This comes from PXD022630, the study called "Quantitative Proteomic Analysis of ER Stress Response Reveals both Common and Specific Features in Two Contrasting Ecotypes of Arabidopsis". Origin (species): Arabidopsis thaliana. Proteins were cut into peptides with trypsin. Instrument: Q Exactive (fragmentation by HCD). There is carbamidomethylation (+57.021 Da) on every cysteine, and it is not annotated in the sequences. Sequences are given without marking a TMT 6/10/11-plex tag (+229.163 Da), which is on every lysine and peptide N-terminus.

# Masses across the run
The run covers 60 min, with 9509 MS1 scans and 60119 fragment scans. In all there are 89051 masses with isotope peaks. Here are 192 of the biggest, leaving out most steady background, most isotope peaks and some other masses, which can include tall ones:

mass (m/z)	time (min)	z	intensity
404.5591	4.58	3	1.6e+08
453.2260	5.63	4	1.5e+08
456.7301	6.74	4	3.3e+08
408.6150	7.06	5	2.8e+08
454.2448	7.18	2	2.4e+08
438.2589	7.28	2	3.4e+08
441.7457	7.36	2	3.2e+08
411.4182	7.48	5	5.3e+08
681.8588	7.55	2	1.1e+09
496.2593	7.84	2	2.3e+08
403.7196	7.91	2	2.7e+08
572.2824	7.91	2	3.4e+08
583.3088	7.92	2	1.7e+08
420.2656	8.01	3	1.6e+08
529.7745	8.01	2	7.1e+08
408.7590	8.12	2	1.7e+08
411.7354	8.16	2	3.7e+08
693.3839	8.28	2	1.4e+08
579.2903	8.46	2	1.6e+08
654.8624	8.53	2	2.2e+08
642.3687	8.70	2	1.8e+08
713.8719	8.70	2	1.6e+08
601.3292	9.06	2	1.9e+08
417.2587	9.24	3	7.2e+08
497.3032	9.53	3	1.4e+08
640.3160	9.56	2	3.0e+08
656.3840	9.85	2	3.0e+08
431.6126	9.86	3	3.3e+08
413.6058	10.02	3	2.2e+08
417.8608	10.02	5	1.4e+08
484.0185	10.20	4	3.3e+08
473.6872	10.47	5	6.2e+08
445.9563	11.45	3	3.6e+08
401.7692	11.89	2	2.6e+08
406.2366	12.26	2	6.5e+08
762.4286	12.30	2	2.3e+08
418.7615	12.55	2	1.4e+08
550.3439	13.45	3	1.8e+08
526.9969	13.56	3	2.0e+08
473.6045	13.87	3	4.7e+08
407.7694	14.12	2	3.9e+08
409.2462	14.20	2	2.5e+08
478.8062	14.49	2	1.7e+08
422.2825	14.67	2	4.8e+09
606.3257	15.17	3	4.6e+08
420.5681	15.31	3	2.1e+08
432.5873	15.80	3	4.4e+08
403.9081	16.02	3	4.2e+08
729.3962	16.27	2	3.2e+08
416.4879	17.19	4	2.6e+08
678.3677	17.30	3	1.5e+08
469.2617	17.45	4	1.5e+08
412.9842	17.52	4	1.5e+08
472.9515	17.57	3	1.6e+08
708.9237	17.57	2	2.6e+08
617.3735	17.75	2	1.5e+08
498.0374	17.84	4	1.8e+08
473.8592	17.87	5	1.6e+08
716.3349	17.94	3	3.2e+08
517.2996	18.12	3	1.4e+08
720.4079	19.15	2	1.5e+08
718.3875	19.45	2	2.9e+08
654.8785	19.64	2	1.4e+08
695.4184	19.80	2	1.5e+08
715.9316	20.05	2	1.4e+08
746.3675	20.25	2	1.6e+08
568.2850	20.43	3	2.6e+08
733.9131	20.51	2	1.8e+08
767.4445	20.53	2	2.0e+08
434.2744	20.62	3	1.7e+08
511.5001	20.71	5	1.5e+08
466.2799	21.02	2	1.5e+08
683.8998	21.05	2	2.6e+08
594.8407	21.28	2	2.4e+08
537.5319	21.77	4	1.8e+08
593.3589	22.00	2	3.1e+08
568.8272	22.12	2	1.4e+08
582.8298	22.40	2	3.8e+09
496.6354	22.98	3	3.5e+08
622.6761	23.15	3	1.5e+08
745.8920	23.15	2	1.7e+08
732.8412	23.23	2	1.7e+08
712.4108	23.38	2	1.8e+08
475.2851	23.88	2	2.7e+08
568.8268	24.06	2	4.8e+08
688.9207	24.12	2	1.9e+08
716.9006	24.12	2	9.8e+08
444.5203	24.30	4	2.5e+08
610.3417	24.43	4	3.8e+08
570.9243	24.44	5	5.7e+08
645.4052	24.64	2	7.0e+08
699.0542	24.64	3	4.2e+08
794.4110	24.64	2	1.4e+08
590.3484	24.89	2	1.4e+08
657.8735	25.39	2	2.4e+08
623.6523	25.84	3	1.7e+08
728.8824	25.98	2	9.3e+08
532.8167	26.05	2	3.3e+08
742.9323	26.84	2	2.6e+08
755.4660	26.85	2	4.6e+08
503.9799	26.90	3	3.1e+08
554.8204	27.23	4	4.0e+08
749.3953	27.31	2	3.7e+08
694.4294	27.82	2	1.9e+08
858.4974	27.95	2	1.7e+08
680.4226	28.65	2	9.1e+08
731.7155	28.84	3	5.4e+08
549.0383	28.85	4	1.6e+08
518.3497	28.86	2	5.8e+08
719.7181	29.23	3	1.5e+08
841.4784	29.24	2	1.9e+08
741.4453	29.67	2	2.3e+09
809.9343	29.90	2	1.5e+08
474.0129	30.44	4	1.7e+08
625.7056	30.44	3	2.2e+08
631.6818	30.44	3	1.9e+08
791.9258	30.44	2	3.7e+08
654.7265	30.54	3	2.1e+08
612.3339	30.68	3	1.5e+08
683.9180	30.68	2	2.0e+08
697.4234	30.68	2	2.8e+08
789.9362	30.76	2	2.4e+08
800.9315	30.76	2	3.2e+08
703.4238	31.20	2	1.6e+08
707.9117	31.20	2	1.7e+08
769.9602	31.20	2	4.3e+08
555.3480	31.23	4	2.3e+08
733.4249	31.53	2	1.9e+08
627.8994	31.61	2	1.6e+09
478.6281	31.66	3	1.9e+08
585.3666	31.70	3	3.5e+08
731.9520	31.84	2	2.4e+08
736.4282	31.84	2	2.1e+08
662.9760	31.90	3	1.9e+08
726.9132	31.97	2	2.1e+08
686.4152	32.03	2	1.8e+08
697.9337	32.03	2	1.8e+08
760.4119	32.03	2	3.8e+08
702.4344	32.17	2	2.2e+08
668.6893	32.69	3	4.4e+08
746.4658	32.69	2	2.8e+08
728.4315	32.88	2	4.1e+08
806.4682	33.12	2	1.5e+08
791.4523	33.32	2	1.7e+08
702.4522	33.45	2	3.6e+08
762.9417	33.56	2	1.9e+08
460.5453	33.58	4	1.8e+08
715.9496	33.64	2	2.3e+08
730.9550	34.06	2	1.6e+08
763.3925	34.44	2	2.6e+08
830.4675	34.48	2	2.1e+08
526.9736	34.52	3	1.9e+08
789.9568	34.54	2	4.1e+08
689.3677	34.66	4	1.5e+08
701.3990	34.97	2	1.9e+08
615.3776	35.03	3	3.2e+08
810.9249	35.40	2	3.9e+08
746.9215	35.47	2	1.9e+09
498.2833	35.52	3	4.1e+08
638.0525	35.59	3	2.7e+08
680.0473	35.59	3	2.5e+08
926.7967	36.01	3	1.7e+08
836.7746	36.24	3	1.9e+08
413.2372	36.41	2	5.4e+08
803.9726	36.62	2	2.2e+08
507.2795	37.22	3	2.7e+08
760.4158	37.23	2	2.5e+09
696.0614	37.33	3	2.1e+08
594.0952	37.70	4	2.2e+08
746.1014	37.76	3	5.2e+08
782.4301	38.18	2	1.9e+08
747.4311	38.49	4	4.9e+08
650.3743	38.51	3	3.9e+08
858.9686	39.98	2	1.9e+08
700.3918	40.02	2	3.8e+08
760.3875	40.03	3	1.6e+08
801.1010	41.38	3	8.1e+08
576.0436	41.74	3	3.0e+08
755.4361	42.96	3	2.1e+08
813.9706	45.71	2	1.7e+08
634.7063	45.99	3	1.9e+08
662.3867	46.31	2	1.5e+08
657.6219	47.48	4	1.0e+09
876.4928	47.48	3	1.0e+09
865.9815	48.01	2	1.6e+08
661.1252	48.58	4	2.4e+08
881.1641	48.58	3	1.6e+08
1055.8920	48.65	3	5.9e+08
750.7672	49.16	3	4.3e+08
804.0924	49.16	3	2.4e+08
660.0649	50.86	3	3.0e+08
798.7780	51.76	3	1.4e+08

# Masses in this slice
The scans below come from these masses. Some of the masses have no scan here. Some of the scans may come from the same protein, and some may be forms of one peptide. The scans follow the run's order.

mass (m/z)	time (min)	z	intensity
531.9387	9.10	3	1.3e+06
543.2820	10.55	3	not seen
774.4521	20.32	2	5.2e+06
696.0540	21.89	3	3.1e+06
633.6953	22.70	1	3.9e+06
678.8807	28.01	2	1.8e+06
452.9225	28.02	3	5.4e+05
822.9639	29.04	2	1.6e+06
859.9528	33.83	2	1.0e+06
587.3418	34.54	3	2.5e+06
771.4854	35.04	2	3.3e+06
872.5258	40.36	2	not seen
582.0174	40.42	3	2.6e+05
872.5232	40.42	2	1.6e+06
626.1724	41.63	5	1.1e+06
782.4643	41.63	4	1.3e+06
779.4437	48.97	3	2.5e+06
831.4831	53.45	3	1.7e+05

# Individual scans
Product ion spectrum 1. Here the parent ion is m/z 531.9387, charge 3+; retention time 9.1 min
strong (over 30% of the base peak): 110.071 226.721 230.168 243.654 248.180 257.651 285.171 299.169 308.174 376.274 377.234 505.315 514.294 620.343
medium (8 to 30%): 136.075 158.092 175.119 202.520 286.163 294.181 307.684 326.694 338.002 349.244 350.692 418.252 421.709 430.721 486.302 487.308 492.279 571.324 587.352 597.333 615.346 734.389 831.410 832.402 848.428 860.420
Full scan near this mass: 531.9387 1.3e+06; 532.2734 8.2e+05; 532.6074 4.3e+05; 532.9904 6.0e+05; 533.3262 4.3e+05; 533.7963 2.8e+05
Peak assignments: 376.274 y1; 505.315 y2; 620.343 y3; 734.389 y4; 848.428 y5; 377.234 b1; 514.294 b2; 257.651 b2^2+; 615.346 b3; 308.174 b3^2+; 860.420 b5; 430.721 b5^2+; 487.308 y2-18; 831.410 y5-17; 597.333 b3-18; 299.169 b3-18^2+; 421.709 b5-18^2+; 349.244 a1; 486.302 a2; 587.352 a3; 110.071 Imm-H; 230.168 whole tag; 832.402 y5-17 iso1
Suggested sequence: FHTMNNDEK, secure
From: RING-type E3 ubiquitin transferase (Q8LG38)

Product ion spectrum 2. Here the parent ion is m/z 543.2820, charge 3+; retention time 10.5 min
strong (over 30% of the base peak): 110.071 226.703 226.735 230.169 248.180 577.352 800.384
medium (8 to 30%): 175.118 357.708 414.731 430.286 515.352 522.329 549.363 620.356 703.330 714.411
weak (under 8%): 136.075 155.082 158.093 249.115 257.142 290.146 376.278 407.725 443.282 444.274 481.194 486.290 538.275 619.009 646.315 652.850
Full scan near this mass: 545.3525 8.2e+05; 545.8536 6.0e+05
Peak assignments: 175.118 y1; 290.146 y2; 646.315 y5; 703.330 y6; 800.384 y7; 430.286 b2; 577.352 b3; 714.411 b4; 357.708 b4^2+; 414.731 b5^2+; 158.093 y1-17; 549.363 a3; 155.082 int PG; 110.071 Imm-H; 230.169 whole tag
Suggested sequence: VTFHNPGVQEDR, secure
From: Protein TEEBE (TEB, O22940)

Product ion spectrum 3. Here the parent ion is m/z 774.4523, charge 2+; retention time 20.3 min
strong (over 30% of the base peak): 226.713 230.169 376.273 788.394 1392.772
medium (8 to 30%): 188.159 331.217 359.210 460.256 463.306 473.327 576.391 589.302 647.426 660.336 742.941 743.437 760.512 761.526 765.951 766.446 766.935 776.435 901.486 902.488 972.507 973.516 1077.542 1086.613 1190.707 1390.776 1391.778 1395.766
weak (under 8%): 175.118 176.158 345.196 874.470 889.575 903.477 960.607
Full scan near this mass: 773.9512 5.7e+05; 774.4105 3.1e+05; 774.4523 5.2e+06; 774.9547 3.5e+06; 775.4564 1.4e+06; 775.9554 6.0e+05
Peak assignments: 376.273 y1; 463.306 y2; 576.391 y3; 647.426 y4; 760.512 y5; 359.210 b1; 460.256 b2; 589.302 b3; 660.336 b4; 788.394 b5; 901.486 b6; 972.507 b7; 331.217 a1; 765.951 p-17^2+; 230.169 whole tag; 761.526 y5 iso1; 766.446 p-17^2+ iso1; 766.935 p-17^2+ iso2
Suggested sequence: ETEAQLALSK, secure
From: MICOS complex subunit MIC60, mitochondrial (MIC60, Q9ASV5)

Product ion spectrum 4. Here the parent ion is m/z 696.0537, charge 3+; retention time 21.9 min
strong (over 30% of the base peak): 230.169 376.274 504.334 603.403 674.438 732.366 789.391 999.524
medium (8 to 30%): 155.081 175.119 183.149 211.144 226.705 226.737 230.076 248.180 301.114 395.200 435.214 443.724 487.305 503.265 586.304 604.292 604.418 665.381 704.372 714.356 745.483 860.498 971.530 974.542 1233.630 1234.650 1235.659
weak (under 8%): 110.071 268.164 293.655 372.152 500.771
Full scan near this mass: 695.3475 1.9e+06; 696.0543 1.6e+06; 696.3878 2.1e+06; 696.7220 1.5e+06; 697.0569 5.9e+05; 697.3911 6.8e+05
Peak assignments: 376.274 y1; 504.334 y2; 603.403 y3; 674.438 y4; 745.483 y5; 860.498 y6; 974.542 y7; 503.265 b3; 732.366 b5; 789.391 b6; 999.524 b8; 487.305 y2-17; 586.304 b4-18; 714.356 b5-18; 704.372 a5; 971.530 a8; 155.081 int GP; 183.149 int PL-28; 211.144 int PL; 230.076 int ND; 268.164 int GPL; 301.114 int NDA; 372.152 int NDAA; 230.169 whole tag
Suggested sequence: DGTTQGPLINDAAVQK, secure
From: Succinate-semialdehyde dehydrogenase, mitochondrial (ALDH5F1, Q9SAK4)

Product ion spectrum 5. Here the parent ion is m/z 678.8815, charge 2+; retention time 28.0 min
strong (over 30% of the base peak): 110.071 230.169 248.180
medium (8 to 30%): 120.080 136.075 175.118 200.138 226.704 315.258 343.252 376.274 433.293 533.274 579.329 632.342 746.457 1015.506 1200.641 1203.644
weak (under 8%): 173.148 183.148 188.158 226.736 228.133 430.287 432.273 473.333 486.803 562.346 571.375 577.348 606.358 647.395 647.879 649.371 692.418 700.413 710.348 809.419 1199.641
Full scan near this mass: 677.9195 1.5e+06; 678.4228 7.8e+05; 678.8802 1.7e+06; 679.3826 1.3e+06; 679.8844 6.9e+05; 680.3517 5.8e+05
Peak assignments: 376.274 y1; 433.293 y2; 562.346 y3; 649.371 y4; 343.252 b1; 430.287 b2; 577.348 b3; 632.342 y4-17; 315.258 a1; 120.080 Imm-F; 230.169 whole tag
Suggested sequence: LSFMSEGK, secure
From: Protein TEEBE (TEB, O22940)

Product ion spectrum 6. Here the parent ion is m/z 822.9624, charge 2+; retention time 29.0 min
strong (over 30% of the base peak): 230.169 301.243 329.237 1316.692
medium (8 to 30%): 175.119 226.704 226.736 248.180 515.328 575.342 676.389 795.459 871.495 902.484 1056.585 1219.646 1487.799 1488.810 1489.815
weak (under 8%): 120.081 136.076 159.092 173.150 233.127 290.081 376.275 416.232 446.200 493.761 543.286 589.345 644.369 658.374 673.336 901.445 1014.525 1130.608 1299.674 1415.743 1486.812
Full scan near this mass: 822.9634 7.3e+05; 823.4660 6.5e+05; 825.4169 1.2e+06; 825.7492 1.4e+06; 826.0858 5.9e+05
Peak assignments: 175.119 y1; 515.328 y5; 644.369 y6; 871.495 y9; 1056.585 y11; 1219.646 y12; 1316.692 y13; 329.237 b1; 589.345 b3; 902.484 b7; 1130.608 b9; 1299.674 y13-17; 301.243 a1; 446.200 int PYGQ; 136.076 Imm-Y; 230.169 whole tag
Suggested sequence: VPYGQGAVELVAGR, secure
From: Protein TEEBE (TEB, O22940)

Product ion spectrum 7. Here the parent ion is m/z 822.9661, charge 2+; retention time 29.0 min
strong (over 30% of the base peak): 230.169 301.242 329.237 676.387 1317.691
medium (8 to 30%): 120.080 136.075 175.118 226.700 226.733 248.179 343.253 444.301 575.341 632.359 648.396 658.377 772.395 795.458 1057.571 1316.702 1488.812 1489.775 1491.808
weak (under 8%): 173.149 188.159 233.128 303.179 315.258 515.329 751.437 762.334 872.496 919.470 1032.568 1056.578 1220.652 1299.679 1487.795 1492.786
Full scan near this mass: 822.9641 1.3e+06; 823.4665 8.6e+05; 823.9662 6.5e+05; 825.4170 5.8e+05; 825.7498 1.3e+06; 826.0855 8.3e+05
Same precursor as scan 6 and at about the same time. The peaks in common include that scan's b1, y1, y5, y11 and y13.
Peak assignments: 175.118 y1; 303.179 y3; 515.329 y5; 1056.578 y11; 1316.702 y13; 329.237 b1; 1299.679 y13-17; 301.242 a1; 136.075 Imm-Y; 230.169 whole tag
Suggested sequence: VPYGQGAVELVAGR, probable
From: Protein TEEBE (TEB, O22940)

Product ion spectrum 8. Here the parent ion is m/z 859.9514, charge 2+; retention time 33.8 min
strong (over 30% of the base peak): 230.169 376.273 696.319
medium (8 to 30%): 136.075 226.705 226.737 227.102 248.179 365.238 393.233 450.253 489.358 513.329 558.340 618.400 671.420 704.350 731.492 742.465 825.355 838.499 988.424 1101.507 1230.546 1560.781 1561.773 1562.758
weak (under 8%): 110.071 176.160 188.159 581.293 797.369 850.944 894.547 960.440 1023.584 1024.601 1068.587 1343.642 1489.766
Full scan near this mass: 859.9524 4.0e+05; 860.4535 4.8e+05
Peak assignments: 376.273 y1; 489.358 y2; 618.400 y3; 894.547 y5; 1023.584 y6; 393.233 b1; 450.253 b2; 581.293 b3; 696.319 b4; 825.355 b5; 988.424 b6; 1101.507 b7; 1230.546 b8; 1343.642 b9; 365.238 a1; 797.369 a5; 960.440 a6; 850.944 p-18^2+; 136.075 Imm-Y; 230.169 whole tag; 1024.601 y6 iso1
Suggested sequence: YGMDEYLEIK, secure
From: Succinate-semialdehyde dehydrogenase, mitochondrial (ALDH5F1, Q9SAK4)

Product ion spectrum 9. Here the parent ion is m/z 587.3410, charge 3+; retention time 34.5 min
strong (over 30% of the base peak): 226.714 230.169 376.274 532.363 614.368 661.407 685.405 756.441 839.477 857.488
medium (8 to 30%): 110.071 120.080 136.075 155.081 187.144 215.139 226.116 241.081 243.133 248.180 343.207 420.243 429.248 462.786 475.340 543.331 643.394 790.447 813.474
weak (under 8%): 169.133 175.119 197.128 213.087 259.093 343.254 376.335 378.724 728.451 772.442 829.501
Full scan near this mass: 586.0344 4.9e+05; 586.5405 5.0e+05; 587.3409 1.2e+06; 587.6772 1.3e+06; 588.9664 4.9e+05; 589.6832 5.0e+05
Peak assignments: 376.274 y1; 475.340 y2; 532.363 y3; 661.407 y4; 790.447 y5; 343.254 b1; 543.331 b3; 614.368 b4; 685.405 b5; 756.441 b6; 857.488 b7; 643.394 y4-18; 772.442 y5-18; 839.477 b7-18; 728.451 a6; 829.501 a7; 187.144 int TL-28; 197.128 int TL-18; 215.139 int TL; 241.081 int EE-18; 243.133 int LE; 259.093 int EE; 230.169 whole tag
Suggested sequence: LAEAAATLEEGVK, secure
From: MICOS complex subunit MIC60, mitochondrial (MIC60, Q9ASV5)

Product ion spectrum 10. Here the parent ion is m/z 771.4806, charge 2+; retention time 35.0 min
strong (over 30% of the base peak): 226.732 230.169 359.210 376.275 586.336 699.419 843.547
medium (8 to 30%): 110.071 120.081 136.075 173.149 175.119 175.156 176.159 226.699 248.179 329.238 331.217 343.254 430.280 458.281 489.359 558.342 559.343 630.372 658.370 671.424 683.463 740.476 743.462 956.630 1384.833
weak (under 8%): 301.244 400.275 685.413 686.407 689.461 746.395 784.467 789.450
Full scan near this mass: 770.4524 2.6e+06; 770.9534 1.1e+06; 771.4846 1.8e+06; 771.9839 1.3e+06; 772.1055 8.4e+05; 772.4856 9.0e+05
Peak assignments: 376.275 y1; 489.359 y2; 843.547 y6; 956.630 y7; 359.210 b1; 458.281 b2; 586.336 b3; 699.419 b4; 331.217 a1; 430.280 a2; 558.342 a3; 671.424 a4; 230.169 whole tag
Suggested sequence: EVQLPGSLLK, favoured; or EVQIPGSLLK, outside chance
From: MICOS complex subunit MIC60, mitochondrial (MIC60, Q9ASV5)

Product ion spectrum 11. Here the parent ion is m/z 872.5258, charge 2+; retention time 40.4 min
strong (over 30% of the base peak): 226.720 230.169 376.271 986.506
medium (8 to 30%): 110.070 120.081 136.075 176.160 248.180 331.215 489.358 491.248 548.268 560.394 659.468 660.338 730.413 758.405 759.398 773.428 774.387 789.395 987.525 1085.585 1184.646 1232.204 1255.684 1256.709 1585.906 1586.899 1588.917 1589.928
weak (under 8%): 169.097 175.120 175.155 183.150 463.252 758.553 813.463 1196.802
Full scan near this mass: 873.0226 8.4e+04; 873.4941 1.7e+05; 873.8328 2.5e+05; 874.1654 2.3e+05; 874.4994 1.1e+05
Peak assignments: 376.271 y1; 489.358 y2; 560.394 y3; 659.468 y4; 1196.802 y9; 331.215 b1; 491.248 b2; 548.268 b3; 758.405 b5; 986.506 b7; 1085.585 b8; 1184.646 b9; 1255.684 b10; 463.252 a2; 730.413 a5; 230.169 whole tag; 759.398 b5 iso1; 987.525 b7 iso1
Suggested sequence: TCGPLLDVVAIK, secure
From: Protein TEEBE (TEB, O22940)

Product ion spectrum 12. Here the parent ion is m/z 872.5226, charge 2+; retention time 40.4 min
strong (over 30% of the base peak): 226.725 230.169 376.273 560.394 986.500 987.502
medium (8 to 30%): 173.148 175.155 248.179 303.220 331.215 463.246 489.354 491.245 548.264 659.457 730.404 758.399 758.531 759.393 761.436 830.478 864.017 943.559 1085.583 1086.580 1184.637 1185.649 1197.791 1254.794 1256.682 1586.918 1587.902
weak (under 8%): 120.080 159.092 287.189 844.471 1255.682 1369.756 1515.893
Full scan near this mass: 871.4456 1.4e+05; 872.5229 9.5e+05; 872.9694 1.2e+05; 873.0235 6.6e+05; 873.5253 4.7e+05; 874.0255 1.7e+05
Same precursor as scan 11 and at about the same time. The peaks in common include that scan's b7, b8, b9, b10, y1, y2, y3 and y4.
Peak assignments: 376.273 y1; 489.354 y2; 560.394 y3; 659.457 y4; 758.531 y5; 331.215 b1; 491.245 b2; 548.264 b3; 758.399 b5; 986.500 b7; 1085.583 b8; 1184.637 b9; 1255.682 b10; 303.220 a1; 463.246 a2; 730.404 a5; 864.017 p-17^2+; 230.169 whole tag; 759.393 b5 iso1
Suggested sequence: TCGPLLDVVAIK, secure
From: Protein TEEBE (TEB, O22940)

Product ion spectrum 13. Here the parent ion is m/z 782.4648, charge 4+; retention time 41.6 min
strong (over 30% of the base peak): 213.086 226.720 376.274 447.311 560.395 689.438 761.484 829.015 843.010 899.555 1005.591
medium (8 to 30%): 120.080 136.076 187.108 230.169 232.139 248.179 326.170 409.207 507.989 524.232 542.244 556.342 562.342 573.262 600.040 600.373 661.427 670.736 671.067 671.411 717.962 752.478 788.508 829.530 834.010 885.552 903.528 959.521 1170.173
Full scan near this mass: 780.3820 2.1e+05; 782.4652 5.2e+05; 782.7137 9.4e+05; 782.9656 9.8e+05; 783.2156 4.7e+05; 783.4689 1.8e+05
Peak assignments: 376.274 y1; 447.311 y2; 560.395 y3; 689.438 y4; 788.508 y5; 903.528 y6; 661.427 b5^2+; 717.962 b6^2+; 761.484 b7^2+; 507.989 b7^3+; 843.010 b8^2+; 562.342 b8^3+; 899.555 b9^2+; 600.040 b9^3+; 1005.591 b11^2+; 670.736 b11^3+; 1170.173 b14^2+; 752.478 b7-18^2+; 834.010 b8-18^2+; 213.086 int PD; 326.170 int LPD; 542.244 int PDLTD; 120.080 Imm-F; 136.076 Imm-Y; 230.169 whole tag; 600.373 b9^3+ iso1; 671.067 b11^3+ iso1; 671.411 b11^3+ iso2
Suggested sequence: KKFETLSYLPDLTDVELAK, secure
From: Ribulose bisphosphate carboxylase small subunit 1B, chloroplastic (RBCS-1B, P10796)

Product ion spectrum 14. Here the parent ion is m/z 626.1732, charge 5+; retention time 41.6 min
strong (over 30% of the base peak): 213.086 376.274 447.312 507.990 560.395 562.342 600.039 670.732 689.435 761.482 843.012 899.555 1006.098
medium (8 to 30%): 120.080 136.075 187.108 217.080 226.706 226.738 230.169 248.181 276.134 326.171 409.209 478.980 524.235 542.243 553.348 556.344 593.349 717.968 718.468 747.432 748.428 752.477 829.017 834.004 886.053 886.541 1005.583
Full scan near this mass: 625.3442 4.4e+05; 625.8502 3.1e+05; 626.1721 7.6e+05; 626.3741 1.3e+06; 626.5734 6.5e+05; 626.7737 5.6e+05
The same neutral mass as scan 13, at another charge and at about the same time. Shared peaks include that scan's b8^3+, b9^2+, b9^3+, b11^3+, y1, y2, y3 and y4.
Peak assignments: 376.274 y1; 447.312 y2; 560.395 y3; 689.435 y4; 717.968 b6^2+; 478.980 b6^3+; 761.482 b7^2+; 507.990 b7^3+; 843.012 b8^2+; 562.342 b8^3+; 899.555 b9^2+; 600.039 b9^3+; 670.732 b11^3+; 752.477 b7-18^2+; 834.004 b8-18^2+; 213.086 int PD; 217.080 int TD; 326.171 int LPD; 542.243 int PDLTD; 120.080 Imm-F; 136.075 Imm-Y; 230.169 whole tag; 718.468 b6^2+ iso1
Suggested sequence: KKFETLSYLPDLTDVELAK, secure
From: Ribulose bisphosphate carboxylase small subunit 1B, chloroplastic (RBCS-1B, P10796)

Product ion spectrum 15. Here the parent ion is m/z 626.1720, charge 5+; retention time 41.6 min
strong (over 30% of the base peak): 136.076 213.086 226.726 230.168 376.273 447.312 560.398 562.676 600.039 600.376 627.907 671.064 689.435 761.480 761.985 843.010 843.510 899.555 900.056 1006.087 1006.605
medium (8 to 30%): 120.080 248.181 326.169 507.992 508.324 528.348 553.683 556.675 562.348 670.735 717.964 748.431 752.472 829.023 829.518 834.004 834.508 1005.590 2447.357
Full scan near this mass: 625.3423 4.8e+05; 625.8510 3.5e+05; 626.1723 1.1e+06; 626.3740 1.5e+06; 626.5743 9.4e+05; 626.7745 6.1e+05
The same precursor as scan 14 and at about the same time. Shared peaks include that scan's b8^3+, b9^2+, b9^3+, b11^3+, y1, y2, y3 and y4.
Peak assignments: 376.273 y1; 447.312 y2; 560.398 y3; 689.435 y4; 717.964 b6^2+; 761.480 b7^2+; 507.992 b7^3+; 843.010 b8^2+; 562.348 b8^3+; 899.555 b9^2+; 600.039 b9^3+; 1005.590 b11^2+; 670.735 b11^3+; 752.472 b7-18^2+; 834.004 b8-18^2+; 834.508 b8-17^2+; 213.086 int PD; 326.169 int LPD; 120.080 Imm-F; 136.076 Imm-Y; 230.168 whole tag; 508.324 b7^3+ iso1; 600.376 b9^3+ iso1; 761.985 b7^2+ iso1; 843.510 b8^2+ iso1
Suggested sequence: KKFETLSYLPDLTDVELAK, secure
From: Ribulose bisphosphate carboxylase small subunit 1B, chloroplastic (RBCS-1B, P10796)

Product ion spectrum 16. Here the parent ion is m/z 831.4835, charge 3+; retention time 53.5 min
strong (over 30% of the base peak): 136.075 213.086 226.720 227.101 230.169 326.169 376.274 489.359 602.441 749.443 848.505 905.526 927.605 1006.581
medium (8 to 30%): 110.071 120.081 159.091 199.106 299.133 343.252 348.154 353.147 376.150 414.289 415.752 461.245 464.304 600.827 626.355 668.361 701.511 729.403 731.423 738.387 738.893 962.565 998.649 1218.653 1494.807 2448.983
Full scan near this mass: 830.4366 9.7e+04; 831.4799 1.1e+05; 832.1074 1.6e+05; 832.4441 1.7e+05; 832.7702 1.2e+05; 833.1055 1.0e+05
Peak assignments: 376.274 y1; 489.359 y2; 602.441 y3; 701.511 y4; 927.605 y6; 464.304 y6^2+; 998.649 y7; 343.252 b1; 414.289 b2; 749.443 b5; 848.505 b6; 905.526 b7; 1006.581 b8; 1218.653 b10; 1494.807 b12; 731.423 b5-18; 199.106 int TP; 213.086 int PD; 227.101 int PE; 326.169 int PEV; 376.150 int PDY; 120.081 Imm-F; 136.075 Imm-Y; 230.169 whole tag
Suggested sequence: LAFSTVGTPDYIAPEVLLK, secure
From: non-specific serine/threonine protein kinase (At1g30640, F4I6E4)

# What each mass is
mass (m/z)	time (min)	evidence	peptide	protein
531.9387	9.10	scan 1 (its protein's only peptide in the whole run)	FHTMNNDEK	RING-type E3 ubiquitin transferase (Q8LG38) (rests on one peptide)
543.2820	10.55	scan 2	VTFHNPGVQEDR	TEB
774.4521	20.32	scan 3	ETEAQLALSK	MIC60
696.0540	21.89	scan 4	DGTTQGPLINDAAVQK	ALDH5F1
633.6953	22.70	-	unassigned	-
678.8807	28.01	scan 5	LSFMSEGK	TEB
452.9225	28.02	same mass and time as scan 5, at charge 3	LSFMSEGK	TEB
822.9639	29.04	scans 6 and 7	VPYGQGAVELVAGR	TEB
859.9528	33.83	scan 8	YGMDEYLEIK	ALDH5F1
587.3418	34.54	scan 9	LAEAAATLEEGVK	MIC60
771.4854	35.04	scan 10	EVQLPGSLLK (I or L uncertain)	MIC60
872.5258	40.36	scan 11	TCGPLLDVVAIK	TEB
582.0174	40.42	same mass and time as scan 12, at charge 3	TCGPLLDVVAIK	TEB
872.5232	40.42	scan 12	TCGPLLDVVAIK	TEB
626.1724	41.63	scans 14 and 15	KKFETLSYLPDLTDVELAK	RBCS-1B
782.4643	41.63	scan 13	KKFETLSYLPDLTDVELAK	RBCS-1B
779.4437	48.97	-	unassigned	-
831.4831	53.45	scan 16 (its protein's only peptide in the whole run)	LAFSTVGTPDYIAPEVLLK	non-specific serine/threonine protein kinase (F4I6E4) (rests on one peptide)

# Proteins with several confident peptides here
- Scans 2, 5, 6, 7, 11 and 12: 4 peptides of Protein TEEBE (TEB, O22940). These scans cover residues 165-188, 254-267 and 313-320 of its 370 residues.
- Scans 3, 9 and 10: 3 peptides of MICOS complex subunit MIC60, mitochondrial (MIC60, Q9ASV5). These scans cover residues 270-279, 414-423 and 600-612 of its 650 residues.
- Scans 4 and 8: 2 peptides of Succinate-semialdehyde dehydrogenase, mitochondrial (ALDH5F1, Q9SAK4). These scans cover residues 366-381 and 509-518 of its 528 residues.